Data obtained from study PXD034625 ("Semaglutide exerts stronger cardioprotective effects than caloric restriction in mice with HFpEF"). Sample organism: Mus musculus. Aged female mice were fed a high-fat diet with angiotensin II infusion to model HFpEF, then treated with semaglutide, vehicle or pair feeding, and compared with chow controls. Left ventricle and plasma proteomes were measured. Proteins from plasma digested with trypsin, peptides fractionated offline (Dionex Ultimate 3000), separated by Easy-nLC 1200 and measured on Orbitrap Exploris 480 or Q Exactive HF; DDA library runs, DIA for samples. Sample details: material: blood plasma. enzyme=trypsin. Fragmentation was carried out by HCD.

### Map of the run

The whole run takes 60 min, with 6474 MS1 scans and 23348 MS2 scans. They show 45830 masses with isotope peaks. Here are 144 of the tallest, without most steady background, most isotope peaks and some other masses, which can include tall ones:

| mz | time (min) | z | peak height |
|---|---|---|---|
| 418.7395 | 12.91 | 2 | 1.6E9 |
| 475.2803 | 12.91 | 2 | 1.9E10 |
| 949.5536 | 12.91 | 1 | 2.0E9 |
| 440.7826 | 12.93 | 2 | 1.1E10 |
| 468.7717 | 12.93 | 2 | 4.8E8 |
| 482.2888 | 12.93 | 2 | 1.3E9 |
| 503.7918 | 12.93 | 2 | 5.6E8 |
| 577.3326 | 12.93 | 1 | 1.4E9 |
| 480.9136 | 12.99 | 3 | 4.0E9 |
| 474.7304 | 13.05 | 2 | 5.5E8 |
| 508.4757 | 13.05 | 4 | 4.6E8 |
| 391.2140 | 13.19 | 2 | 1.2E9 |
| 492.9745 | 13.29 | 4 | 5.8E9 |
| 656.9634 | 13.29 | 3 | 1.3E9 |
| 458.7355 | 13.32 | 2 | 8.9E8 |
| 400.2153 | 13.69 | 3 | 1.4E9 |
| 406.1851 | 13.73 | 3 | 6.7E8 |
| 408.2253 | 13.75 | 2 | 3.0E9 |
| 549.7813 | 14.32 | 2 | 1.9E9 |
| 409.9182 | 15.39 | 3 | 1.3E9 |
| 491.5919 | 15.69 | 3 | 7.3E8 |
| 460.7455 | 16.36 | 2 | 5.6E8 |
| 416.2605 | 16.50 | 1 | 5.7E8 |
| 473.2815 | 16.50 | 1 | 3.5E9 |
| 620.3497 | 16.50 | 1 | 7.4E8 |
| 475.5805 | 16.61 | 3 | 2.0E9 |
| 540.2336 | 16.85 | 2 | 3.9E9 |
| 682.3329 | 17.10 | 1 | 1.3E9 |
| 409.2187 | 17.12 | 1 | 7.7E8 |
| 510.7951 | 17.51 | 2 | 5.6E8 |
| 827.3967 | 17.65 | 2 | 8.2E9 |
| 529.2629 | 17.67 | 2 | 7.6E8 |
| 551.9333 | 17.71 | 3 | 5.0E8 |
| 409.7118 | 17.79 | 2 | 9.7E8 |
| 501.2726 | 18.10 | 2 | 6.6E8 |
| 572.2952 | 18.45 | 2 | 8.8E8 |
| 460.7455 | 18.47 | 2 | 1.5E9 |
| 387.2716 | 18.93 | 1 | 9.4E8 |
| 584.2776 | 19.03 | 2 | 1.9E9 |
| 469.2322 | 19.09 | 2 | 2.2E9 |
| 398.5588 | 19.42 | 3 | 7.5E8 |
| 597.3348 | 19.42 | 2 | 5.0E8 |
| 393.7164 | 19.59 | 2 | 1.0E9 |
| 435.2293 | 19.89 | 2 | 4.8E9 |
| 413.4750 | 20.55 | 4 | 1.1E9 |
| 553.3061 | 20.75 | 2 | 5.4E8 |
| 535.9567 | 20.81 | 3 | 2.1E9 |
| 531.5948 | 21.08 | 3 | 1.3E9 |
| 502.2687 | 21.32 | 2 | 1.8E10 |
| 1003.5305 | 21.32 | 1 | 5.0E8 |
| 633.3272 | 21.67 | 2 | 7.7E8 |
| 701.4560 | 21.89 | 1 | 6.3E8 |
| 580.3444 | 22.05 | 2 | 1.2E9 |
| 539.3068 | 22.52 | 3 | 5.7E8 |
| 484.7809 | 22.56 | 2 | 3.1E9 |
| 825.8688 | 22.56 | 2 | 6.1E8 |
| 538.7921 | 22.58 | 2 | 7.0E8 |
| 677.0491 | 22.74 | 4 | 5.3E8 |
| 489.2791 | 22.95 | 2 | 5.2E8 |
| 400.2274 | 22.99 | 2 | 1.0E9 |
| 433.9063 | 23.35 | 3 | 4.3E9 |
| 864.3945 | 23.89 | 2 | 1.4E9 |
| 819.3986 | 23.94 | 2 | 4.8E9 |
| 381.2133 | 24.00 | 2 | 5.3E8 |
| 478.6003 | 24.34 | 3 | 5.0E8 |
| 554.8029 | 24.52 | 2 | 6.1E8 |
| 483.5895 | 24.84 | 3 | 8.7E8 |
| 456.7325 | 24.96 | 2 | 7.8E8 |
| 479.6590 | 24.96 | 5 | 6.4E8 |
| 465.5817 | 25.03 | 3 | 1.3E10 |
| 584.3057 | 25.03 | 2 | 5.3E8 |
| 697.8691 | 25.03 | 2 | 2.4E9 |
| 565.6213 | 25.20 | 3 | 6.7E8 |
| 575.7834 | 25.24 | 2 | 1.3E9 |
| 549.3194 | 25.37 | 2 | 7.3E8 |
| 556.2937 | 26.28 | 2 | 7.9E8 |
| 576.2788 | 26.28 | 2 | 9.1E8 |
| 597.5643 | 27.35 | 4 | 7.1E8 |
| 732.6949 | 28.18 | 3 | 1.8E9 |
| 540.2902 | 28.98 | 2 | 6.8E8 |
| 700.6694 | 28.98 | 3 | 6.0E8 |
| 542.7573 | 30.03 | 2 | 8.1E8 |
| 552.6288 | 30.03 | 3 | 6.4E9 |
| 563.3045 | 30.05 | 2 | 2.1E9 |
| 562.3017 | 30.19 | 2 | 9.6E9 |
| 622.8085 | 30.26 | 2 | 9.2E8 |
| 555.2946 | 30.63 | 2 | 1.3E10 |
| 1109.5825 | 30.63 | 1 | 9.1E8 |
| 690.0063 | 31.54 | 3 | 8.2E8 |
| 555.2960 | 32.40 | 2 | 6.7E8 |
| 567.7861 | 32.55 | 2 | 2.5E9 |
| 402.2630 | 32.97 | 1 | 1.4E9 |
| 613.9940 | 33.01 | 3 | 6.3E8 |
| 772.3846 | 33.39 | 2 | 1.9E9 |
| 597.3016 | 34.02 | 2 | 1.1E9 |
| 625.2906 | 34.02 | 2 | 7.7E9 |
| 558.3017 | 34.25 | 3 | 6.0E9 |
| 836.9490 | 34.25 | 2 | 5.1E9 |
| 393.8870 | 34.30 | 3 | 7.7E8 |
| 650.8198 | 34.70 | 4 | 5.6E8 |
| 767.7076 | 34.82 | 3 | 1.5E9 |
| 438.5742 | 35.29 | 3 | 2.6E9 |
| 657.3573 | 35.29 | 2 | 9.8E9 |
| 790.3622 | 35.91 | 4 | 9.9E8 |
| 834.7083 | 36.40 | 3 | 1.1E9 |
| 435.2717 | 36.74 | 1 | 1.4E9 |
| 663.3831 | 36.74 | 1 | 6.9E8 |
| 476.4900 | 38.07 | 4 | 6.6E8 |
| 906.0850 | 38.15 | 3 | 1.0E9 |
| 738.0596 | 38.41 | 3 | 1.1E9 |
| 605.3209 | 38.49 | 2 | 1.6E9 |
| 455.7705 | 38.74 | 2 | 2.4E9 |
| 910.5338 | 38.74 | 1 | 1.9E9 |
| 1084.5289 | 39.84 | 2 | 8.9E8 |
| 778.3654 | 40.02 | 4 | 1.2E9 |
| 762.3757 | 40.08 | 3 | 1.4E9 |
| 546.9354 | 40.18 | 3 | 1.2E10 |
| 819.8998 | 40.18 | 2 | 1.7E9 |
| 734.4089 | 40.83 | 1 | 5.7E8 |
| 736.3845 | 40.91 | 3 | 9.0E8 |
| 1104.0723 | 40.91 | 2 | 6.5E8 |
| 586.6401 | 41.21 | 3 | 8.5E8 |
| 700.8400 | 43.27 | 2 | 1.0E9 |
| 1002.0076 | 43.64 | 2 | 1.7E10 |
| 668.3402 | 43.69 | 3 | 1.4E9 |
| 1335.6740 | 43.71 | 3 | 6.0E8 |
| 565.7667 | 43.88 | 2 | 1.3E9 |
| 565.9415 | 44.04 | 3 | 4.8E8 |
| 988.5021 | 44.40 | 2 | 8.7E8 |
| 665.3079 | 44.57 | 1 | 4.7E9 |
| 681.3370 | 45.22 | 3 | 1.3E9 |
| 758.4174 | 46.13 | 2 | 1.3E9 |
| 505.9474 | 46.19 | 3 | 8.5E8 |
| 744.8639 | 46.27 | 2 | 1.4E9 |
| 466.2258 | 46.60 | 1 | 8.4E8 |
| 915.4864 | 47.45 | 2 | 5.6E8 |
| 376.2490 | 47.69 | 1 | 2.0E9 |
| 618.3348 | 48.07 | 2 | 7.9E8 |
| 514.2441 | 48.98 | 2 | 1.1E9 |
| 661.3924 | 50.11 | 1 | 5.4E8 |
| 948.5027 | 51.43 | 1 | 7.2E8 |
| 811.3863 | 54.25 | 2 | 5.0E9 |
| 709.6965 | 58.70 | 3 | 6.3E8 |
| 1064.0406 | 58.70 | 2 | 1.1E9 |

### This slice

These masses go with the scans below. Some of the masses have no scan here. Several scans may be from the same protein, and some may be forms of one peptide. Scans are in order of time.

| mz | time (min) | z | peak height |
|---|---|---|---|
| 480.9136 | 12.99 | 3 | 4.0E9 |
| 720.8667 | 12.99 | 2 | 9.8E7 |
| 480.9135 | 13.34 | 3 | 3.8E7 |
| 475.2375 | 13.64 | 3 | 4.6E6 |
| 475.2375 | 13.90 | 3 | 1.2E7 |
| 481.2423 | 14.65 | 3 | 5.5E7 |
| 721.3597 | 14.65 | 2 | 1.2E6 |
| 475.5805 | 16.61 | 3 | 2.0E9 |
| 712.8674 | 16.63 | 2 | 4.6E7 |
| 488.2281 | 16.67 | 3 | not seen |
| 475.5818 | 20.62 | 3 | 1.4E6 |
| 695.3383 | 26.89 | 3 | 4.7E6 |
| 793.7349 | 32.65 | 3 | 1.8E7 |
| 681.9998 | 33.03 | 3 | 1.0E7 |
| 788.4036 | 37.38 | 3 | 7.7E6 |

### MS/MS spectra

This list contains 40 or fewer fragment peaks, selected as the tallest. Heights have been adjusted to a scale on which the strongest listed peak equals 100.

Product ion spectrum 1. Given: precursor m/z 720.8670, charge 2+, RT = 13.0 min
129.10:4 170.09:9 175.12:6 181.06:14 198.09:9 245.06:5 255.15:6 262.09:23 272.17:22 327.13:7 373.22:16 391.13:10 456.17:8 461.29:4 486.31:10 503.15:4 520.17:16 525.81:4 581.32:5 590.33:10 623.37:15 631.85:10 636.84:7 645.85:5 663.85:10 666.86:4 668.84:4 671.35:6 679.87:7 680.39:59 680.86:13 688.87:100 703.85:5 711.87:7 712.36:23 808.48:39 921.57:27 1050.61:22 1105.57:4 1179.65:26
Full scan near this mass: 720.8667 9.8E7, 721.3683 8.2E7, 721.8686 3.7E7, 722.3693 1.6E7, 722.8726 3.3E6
Explained peaks: 175.12 y1 +R | 272.17 y2 +P | 373.22 y3 +T | 486.31 y4 +L | 623.37 y5 +H | 680.39 y6 +G | 808.48 y7 +K | 921.57 y8 +L | 461.29 y8^2+ | 1050.61 y9 +E | 525.81 y9^2+ | 1179.65 y10 +E | 590.33 y10^2+ | 663.85 y11^2+ +M(+15.99) | 262.09 b2 +NM(+15.99) | 391.13 b3 +E | 520.17 b4 +E | 255.15 y2-NH3 | 581.32 y10-H2O^2+ | 631.85 y11-CH4SO^2+ | 198.09 b2-CH4SO | 245.06 b2-NH3 | 327.13 b3-CH4SO | 456.17 b4-CH4SO | 503.15 b4-NH3 | 1105.57 b10-CH4SO | 688.87 parent-CH4SO^2+ | 711.87 parent-H2O^2+ | 712.36 parent-NH3^2+
Candidate peptides:
* NM(+15.99)EELKGHLTPR [0.99]
Source protein: Apolipoprotein A-IV (Apoa4, P06728)

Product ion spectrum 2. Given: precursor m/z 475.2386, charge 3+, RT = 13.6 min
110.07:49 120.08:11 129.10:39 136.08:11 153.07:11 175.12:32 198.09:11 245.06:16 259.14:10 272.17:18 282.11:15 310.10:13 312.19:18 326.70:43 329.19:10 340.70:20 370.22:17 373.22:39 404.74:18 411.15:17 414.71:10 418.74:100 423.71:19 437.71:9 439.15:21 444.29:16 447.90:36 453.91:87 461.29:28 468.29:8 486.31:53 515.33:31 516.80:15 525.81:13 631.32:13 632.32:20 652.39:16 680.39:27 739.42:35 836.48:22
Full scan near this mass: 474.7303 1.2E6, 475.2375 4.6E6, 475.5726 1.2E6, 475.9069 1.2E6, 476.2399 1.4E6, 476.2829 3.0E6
Relative to scan 1, this peptide measures about 17.03 Da lighter. The peaks in common include scan 1's y1, y2, y3, y4, y6, y8^2+ and y9^2+. Moved by the same mass: scan 1's b2 to 245.06.
Explained peaks: 175.12 y1 +R | 272.17 y2 +P | 373.22 y3 +T | 486.31 y4 +L | 312.19 y5^2+ +H | 680.39 y6 +G | 340.70 y6^2+ | 404.74 y7^2+ +K | 461.29 y8^2+ +L | 525.81 y9^2+ +E | 245.06 b2 +N(-17.03)M(+15.99) | 468.29 y4-H2O | 516.80 y9-H2O^2+ | 310.10 b3-CH4SO | 439.15 b4-CH4SO | 453.91 parent-CH4SO^3+ | 110.07 immonium H
Candidate peptides:
* N(-17.03)M(+15.99)EELKGHLTPR [0.75]
Source protein: Apolipoprotein A-IV (Apoa4, P06728), if the peptide is right

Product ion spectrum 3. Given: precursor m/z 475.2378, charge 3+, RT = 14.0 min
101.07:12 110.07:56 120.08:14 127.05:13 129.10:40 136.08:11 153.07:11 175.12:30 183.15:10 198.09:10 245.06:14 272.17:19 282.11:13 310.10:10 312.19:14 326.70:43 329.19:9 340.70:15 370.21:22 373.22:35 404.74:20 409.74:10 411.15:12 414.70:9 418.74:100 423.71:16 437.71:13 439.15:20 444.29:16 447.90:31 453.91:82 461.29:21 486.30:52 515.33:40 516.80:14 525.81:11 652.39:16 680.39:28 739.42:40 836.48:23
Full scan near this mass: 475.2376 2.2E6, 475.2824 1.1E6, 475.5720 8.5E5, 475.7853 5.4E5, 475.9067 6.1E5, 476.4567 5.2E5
Against scan 1, the neutral mass is about 17.03 Da lighter. The peaks in common include scan 1's y1, y2, y3, y4, y6, y8^2+ and y9^2+. Shifted by that mass: that scan's b2 to 245.06.
Explained peaks: 175.12 y1 +R | 272.17 y2 +P | 373.22 y3 +T | 486.30 y4 +L | 312.19 y5^2+ +H | 680.39 y6 +G | 340.70 y6^2+ | 404.74 y7^2+ +K | 461.29 y8^2+ +L | 525.81 y9^2+ +E | 245.06 b2 +N(-17.03)M(+15.99) | 516.80 y9-H2O^2+ | 310.10 b3-CH4SO | 439.15 b4-CH4SO | 453.91 parent-CH4SO^3+ | 110.07 immonium H
Candidate peptides:
* N(-17.03)M(+15.99)EELKGHLTPR [0.75]
Source protein: Apolipoprotein A-IV (Apoa4, P06728), if the peptide is right

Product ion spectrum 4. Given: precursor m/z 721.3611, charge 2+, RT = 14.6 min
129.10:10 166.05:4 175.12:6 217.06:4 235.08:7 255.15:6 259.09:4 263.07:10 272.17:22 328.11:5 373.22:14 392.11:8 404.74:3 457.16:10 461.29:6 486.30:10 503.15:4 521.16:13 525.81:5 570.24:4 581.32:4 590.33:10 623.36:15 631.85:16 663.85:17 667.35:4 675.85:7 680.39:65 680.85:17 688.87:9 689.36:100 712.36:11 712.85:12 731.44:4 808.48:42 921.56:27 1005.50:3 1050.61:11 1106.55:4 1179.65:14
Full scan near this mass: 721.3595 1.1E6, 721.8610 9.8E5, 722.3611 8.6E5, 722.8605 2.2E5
Relative to scan 1, this peptide measures about 0.99 Da heavier. Recurring here: scan 1's y7, y8, y8^2+, y9, y9^2+, y10, y10^2+ and y11^2+. Shifted by that mass: scan 1's b2 to 263.07, b3 to 392.11, b4 to 521.16.
Explained peaks: 175.12 y1 +R | 272.17 y2 +P | 373.22 y3 +T | 486.30 y4 +L | 623.36 y5 +H | 680.39 y6 +G | 808.48 y7 +K | 404.74 y7^2+ | 921.56 y8 +L | 461.29 y8^2+ | 1050.61 y9 +E | 525.81 y9^2+ | 1179.65 y10 +E | 590.33 y10^2+ | 663.85 y11^2+ +M(+15.99) | 263.07 b2 +N(+0.98)M(+15.99) | 392.11 b3 +E | 521.16 b4 +E | 255.15 y2-NH3 | 581.32 y10-H2O^2+ | 631.85 y11-CH4SO^2+ | 328.11 b3-CH4SO | 457.16 b4-CH4SO | 503.15 b4-H2O | 570.24 b5-CH4SO | 1005.50 b9-CH4SO | 1106.55 b10-CH4SO | 235.08 a2 | 689.36 parent-CH4SO^2+ | 712.36 parent-H2O^2+ | 712.85 parent-NH3^2+ | 259.09 internal EE
Candidate peptides:
* N(+0.98)M(+15.99)EELKGHLTPR [0.99]
Source protein: Apolipoprotein A-IV (Apoa4, P06728)

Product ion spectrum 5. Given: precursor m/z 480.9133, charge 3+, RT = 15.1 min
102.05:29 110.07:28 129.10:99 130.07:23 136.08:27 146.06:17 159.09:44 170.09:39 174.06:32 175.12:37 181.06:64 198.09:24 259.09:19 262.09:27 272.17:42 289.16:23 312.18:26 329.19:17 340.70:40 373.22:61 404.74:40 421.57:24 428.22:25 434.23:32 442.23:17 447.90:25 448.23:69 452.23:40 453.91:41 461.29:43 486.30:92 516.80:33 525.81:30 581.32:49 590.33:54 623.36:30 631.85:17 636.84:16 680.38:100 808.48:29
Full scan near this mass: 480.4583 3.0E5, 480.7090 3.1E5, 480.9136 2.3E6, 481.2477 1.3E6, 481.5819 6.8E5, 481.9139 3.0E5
Same neutral mass as scan 1, at another charge, but 2 min later. Shared peaks include that scan's y3, y4, y5, y6, y7, y8^2+, y9^2+ and y10^2+.
Explained peaks: 175.12 y1 +R | 272.17 y2 +P | 373.22 y3 +T | 486.30 y4 +L | 623.36 y5 +H | 312.18 y5^2+ | 680.38 y6 +G | 340.70 y6^2+ | 808.48 y7 +K | 404.74 y7^2+ | 461.29 y8^2+ +L | 525.81 y9^2+ +E | 590.33 y10^2+ +E | 262.09 b2 +NM(+15.99) | 516.80 y9-H2O^2+ | 581.32 y10-H2O^2+ | 198.09 b2-CH4SO | 259.09 internal EE | 102.05 immonium E | 110.07 immonium H
Candidate peptides:
* NM(+15.99)EELKGHLTPR [0.99]
Source protein: Apolipoprotein A-IV (Apoa4, P06728)

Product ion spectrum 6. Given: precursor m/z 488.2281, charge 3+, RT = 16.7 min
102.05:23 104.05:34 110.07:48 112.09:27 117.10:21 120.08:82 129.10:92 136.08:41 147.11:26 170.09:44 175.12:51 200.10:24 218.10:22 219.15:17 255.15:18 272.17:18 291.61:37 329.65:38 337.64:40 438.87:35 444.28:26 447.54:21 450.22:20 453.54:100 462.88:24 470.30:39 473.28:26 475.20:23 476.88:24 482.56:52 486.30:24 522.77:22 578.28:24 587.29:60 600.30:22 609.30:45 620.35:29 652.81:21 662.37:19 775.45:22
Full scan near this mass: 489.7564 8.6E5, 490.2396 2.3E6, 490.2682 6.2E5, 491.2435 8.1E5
Explained peaks: 175.12 y1 +R | 272.17 y2 +P | 486.30 y4 +LT | 609.30 y10^2+ | 450.22 y11^3+ +M | 255.15 y2-NH3 | 662.37 y6-H2O | 600.30 y10-H2O^2+ | 218.10 a2 | 482.56 parent-NH3^3+ | 102.05 immonium E | 104.05 immonium M | 110.07 immonium H | 112.09 immonium R-NH3
Candidate peptides:
* NMEELKGHLTPR plus a calcium ion in place of two protons (+37.947 Da), site not determined [0.40]
Source protein: Apolipoprotein A-IV (Apoa4, P06728), if the peptide is right

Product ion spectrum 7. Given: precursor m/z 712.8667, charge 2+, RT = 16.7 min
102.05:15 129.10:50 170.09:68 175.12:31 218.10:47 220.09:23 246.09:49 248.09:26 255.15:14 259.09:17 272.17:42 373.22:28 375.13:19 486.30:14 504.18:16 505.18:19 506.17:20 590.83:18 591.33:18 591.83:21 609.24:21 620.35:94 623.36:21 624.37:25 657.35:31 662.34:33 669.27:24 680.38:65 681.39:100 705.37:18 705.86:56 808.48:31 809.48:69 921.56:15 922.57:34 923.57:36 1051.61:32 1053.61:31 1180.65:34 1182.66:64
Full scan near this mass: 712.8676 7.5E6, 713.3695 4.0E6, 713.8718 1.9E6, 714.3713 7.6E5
Against scan 5, this peptide measures about 16.00 Da lighter. The peaks in common include scan 5's y1, y2, y3, y4, y5, y6 and y7. Moved by the same mass: scan 5's b2 to 246.09.
Explained peaks: 175.12 y1 +R | 272.17 y2 +P | 373.22 y3 +T | 486.30 y4 +L | 623.36 y5 +H | 680.38 y6 +G | 808.48 y7 +K | 921.56 y8 +L | 246.09 b2 +NM | 375.13 b3 +E | 504.18 b4 +E | 255.15 y2-NH3 | 218.10 a2 | 102.05 immonium E
Candidate peptides:
* NMEELKGHLTPR [0.99]
Source protein: Apolipoprotein A-IV (Apoa4, P06728)

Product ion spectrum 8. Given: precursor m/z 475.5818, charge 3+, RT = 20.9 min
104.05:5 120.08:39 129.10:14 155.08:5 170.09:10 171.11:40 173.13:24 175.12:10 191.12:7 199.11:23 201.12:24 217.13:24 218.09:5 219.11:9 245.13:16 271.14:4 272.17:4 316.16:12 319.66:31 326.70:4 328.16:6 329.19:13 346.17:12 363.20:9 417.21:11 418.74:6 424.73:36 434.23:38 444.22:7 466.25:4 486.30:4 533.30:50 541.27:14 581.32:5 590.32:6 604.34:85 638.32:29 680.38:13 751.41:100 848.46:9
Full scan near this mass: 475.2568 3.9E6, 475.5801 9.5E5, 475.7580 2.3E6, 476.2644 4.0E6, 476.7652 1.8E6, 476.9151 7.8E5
Same neutral mass as scan 7, in a different charge state, but 4 min later. Shared peaks include scan 7's y1, y2, y4 and y6.
Explained peaks: 175.12 y1 +R | 272.17 y2 +P | 486.30 y4 +LT | 680.38 y6 +GH | 590.32 y10^2+ | 581.32 y10-H2O^2+ | 218.09 a2 | 104.05 immonium M
Candidate peptides:
* NMEELKGHLTPR [0.90]
Source protein: Apolipoprotein A-IV (Apoa4, P06728)
Looks chimeric with: TVLPPDGPR/2 at m/z 476.27, with 201.12 b2 | 329.19 y3 | 444.22 y4 | 541.27 y5 | 638.32 y6 | 751.41 y7

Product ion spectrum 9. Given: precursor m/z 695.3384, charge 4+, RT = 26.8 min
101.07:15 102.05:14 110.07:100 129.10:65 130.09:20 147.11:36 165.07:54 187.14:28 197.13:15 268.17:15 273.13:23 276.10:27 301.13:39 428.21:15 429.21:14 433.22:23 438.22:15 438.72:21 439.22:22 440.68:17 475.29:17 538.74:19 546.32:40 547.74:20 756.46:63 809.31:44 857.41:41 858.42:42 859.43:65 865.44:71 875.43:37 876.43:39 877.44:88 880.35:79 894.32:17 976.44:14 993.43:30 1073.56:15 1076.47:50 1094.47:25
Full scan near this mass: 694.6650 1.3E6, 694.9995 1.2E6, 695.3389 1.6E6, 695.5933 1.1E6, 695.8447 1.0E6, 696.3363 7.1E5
Explained peaks: 147.11 y1 +K | 475.29 y4 +TNL | 546.32 y5 +A | 756.46 y7 +PL | 129.10 y1-H2O | 130.09 y1-NH3 | 101.07 immonium Q | 102.05 immonium E | 110.07 immonium H
Candidate peptides:
* MQTTIKENMDNLHTSMM(+15.99)PLATNLK [0.20]
* M(+15.99)QTTIKENVDNLHTSM(+31.99)MPLATNLK [0.20]
* M(+15.99)QTTIKENVDNLHTSMM(+31.99)PLATNLK [0.15]

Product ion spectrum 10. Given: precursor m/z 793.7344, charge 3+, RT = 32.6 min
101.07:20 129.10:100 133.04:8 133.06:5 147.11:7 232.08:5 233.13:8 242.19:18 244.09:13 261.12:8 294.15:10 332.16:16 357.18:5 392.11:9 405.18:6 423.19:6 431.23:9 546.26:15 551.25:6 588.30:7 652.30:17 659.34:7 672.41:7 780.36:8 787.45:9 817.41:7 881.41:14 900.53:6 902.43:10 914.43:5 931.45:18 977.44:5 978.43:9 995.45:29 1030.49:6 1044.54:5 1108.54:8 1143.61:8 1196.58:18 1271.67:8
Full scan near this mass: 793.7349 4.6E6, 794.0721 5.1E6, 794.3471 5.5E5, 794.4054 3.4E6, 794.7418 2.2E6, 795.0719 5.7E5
Explained peaks: 147.11 y1 +K | 294.15 y2 +M(+15.99) | 423.19 y3 +E | 551.25 y4 +Q | 652.30 y5 +T | 780.36 y6 +Q | 881.41 y7 +T | 995.45 y8 +N | 1108.54 y9 +I | 242.19 b2 +LK | 672.41 b6 | 900.53 b8 +DL | 1143.61 b10 +QD | 1271.67 b11 +Q | 129.10 y1-H2O | 405.18 y3-H2O | 588.30 y5-CH4SO | 817.41 y7-CH4SO | 931.45 y8-CH4SO | 977.44 y8-H2O | 978.43 y8-NH3 | 1044.54 y9-CH4SO | 546.26 y9-NH3^2+ | 233.13 internal PY-CO | 244.09 internal QD | 261.12 internal PY | 332.16 internal PYA | 357.18 internal DLQ | 431.23 internal PYAV | 659.34 internal PYAVDL | 101.07 immonium Q
Candidate peptides:
* LKPYAVDLQDQINTQTQEM(+15.99)K [0.99]
Source protein: Apolipoprotein A-IV (Apoa4, P06728)

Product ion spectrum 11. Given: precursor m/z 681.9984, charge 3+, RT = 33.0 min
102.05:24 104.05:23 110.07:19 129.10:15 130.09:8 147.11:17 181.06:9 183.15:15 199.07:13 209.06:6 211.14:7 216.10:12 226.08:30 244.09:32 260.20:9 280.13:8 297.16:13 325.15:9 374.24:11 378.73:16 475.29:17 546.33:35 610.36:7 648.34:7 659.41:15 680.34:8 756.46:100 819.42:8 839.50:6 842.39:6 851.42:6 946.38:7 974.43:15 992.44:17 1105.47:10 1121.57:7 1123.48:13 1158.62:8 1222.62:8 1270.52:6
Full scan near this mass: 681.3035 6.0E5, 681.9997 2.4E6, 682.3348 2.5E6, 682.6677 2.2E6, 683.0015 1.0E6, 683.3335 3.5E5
Explained peaks: 147.11 y1 +K | 260.20 y2 +L | 374.24 y3 +N | 475.29 y4 +T | 546.33 y5 +A | 659.41 y6 +L | 756.46 y7 +P | 378.73 y7^2+ | 1121.57 y10 +SMM(+15.99) | 1222.62 y11 +T | 680.34 y12^2+ +H | 851.42 y15^2+ +DNL | 244.09 b2 +EN | 129.10 y1-H2O | 130.09 y1-NH3 | 839.50 y8-CH4SO | 1158.62 y11-CH4SO | 648.34 y12-CH4SO^2+ | 819.42 y15-CH4SO^2+ | 226.08 b2-H2O | 325.15 b3-H2O | 992.44 b9-H2O | 1123.48 b10-H2O | 1270.52 b11-H2O | 102.05 a1 | 216.10 a2 | 183.15 internal PL-CO | 211.14 internal PL | 610.36 internal PLATNL | 104.05 immonium M | 110.07 immonium H
Candidate peptides:
* ENVDNLHTSMM(+15.99)PLATNLK [0.90]
* ENVDNLHTSM(+15.99)MPLATNLK [0.05]
Source protein: Apolipoprotein A-IV (Apoa4, P06728)

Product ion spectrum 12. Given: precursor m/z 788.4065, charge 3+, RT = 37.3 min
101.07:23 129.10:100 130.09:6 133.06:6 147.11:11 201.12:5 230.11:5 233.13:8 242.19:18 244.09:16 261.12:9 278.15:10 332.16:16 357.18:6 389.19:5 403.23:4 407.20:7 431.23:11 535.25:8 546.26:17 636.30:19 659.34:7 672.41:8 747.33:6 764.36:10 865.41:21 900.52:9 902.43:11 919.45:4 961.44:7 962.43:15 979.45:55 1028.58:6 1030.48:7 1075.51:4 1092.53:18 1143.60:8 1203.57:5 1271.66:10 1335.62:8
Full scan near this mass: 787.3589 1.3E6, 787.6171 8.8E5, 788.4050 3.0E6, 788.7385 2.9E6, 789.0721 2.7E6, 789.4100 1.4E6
Compared with scan 10, this peptide measures about 15.98 Da lighter. The peaks in common include scan 10's b2, b6, b8, b10, b11 and y1. Moved by the same mass: that scan's y5 to 636.30, y6 to 764.36, y7 to 865.41, y8 to 979.45, y9 to 1092.53.
Explained peaks: 147.11 y1 +K | 278.15 y2 +M | 407.20 y3 +E | 535.25 y4 +Q | 636.30 y5 +T | 764.36 y6 +Q | 865.41 y7 +T | 979.45 y8 +N | 1092.53 y9 +I | 1335.62 y11 +DQ | 242.19 b2 +LK | 672.41 b6 | 900.52 b8 +DL | 1028.58 b9 +Q | 1143.60 b10 +D | 1271.66 b11 +Q | 129.10 y1-H2O | 130.09 y1-NH3 | 261.12 y2-NH3 | 389.19 y3-H2O | 747.33 y6-NH3 | 961.44 y8-H2O | 962.43 y8-NH3 | 1075.51 y9-NH3 | 1203.57 y10-NH3 | 230.11 internal TQ | 244.09 internal QD | 332.16 internal PYA | 357.18 internal DLQ | 431.23 internal PYAV | 546.26 internal PYAVD | 659.34 internal PYAVDL | 101.07 immonium Q
Candidate peptides:
* LKPYAVDLQDQINTQTQEMK [0.90]
Source protein: Apolipoprotein A-IV (Apoa4, P06728)

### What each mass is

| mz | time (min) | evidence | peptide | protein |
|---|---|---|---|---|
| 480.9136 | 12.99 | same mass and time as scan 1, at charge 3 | NM(+15.99)EELKGHLTPR | Apoa4 |
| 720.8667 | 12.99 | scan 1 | NM(+15.99)EELKGHLTPR | Apoa4 |
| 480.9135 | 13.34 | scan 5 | NM(+15.99)EELKGHLTPR | Apoa4 |
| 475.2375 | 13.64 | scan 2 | N(-17.03)M(+15.99)EELKGHLTPR (uncertain) | Apoa4, if the peptide is right |
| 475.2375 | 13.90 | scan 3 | N(-17.03)M(+15.99)EELKGHLTPR (uncertain) | Apoa4, if the peptide is right |
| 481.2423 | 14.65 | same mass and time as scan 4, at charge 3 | N(+0.98)M(+15.99)EELKGHLTPR | Apoa4 |
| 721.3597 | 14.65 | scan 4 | N(+0.98)M(+15.99)EELKGHLTPR | Apoa4 |
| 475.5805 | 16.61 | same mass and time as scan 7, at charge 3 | NMEELKGHLTPR | Apoa4 |
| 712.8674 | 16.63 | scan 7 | NMEELKGHLTPR | Apoa4 |
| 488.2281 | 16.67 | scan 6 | NMEELKGHLTPR, carrying a calcium ion in place of two protons (+37.947 Da) at an undetermined site (only a guess) | Apoa4, if the peptide is right |
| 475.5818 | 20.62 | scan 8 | NMEELKGHLTPR | Apoa4 |
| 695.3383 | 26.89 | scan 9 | MQTTIKENMDNLHTSMM(+15.99)PLATNLK (only a guess) | - |
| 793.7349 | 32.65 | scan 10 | LKPYAVDLQDQINTQTQEM(+15.99)K | Apoa4 |
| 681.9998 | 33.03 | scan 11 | ENVDNLHTSMM(+15.99)PLATNLK (site uncertain) | Apoa4 |
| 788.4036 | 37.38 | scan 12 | LKPYAVDLQDQINTQTQEMK | Apoa4 |

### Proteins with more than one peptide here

- Scans 1, 4, 5, 7, 8, 10, 11 and 12: 3 peptides of Apolipoprotein A-IV (Apoa4, P06728). These scans cover residues 135-154, 170-187 and 193-204 of its 395 residues. Scans 2, 3 and 6 may belong here too.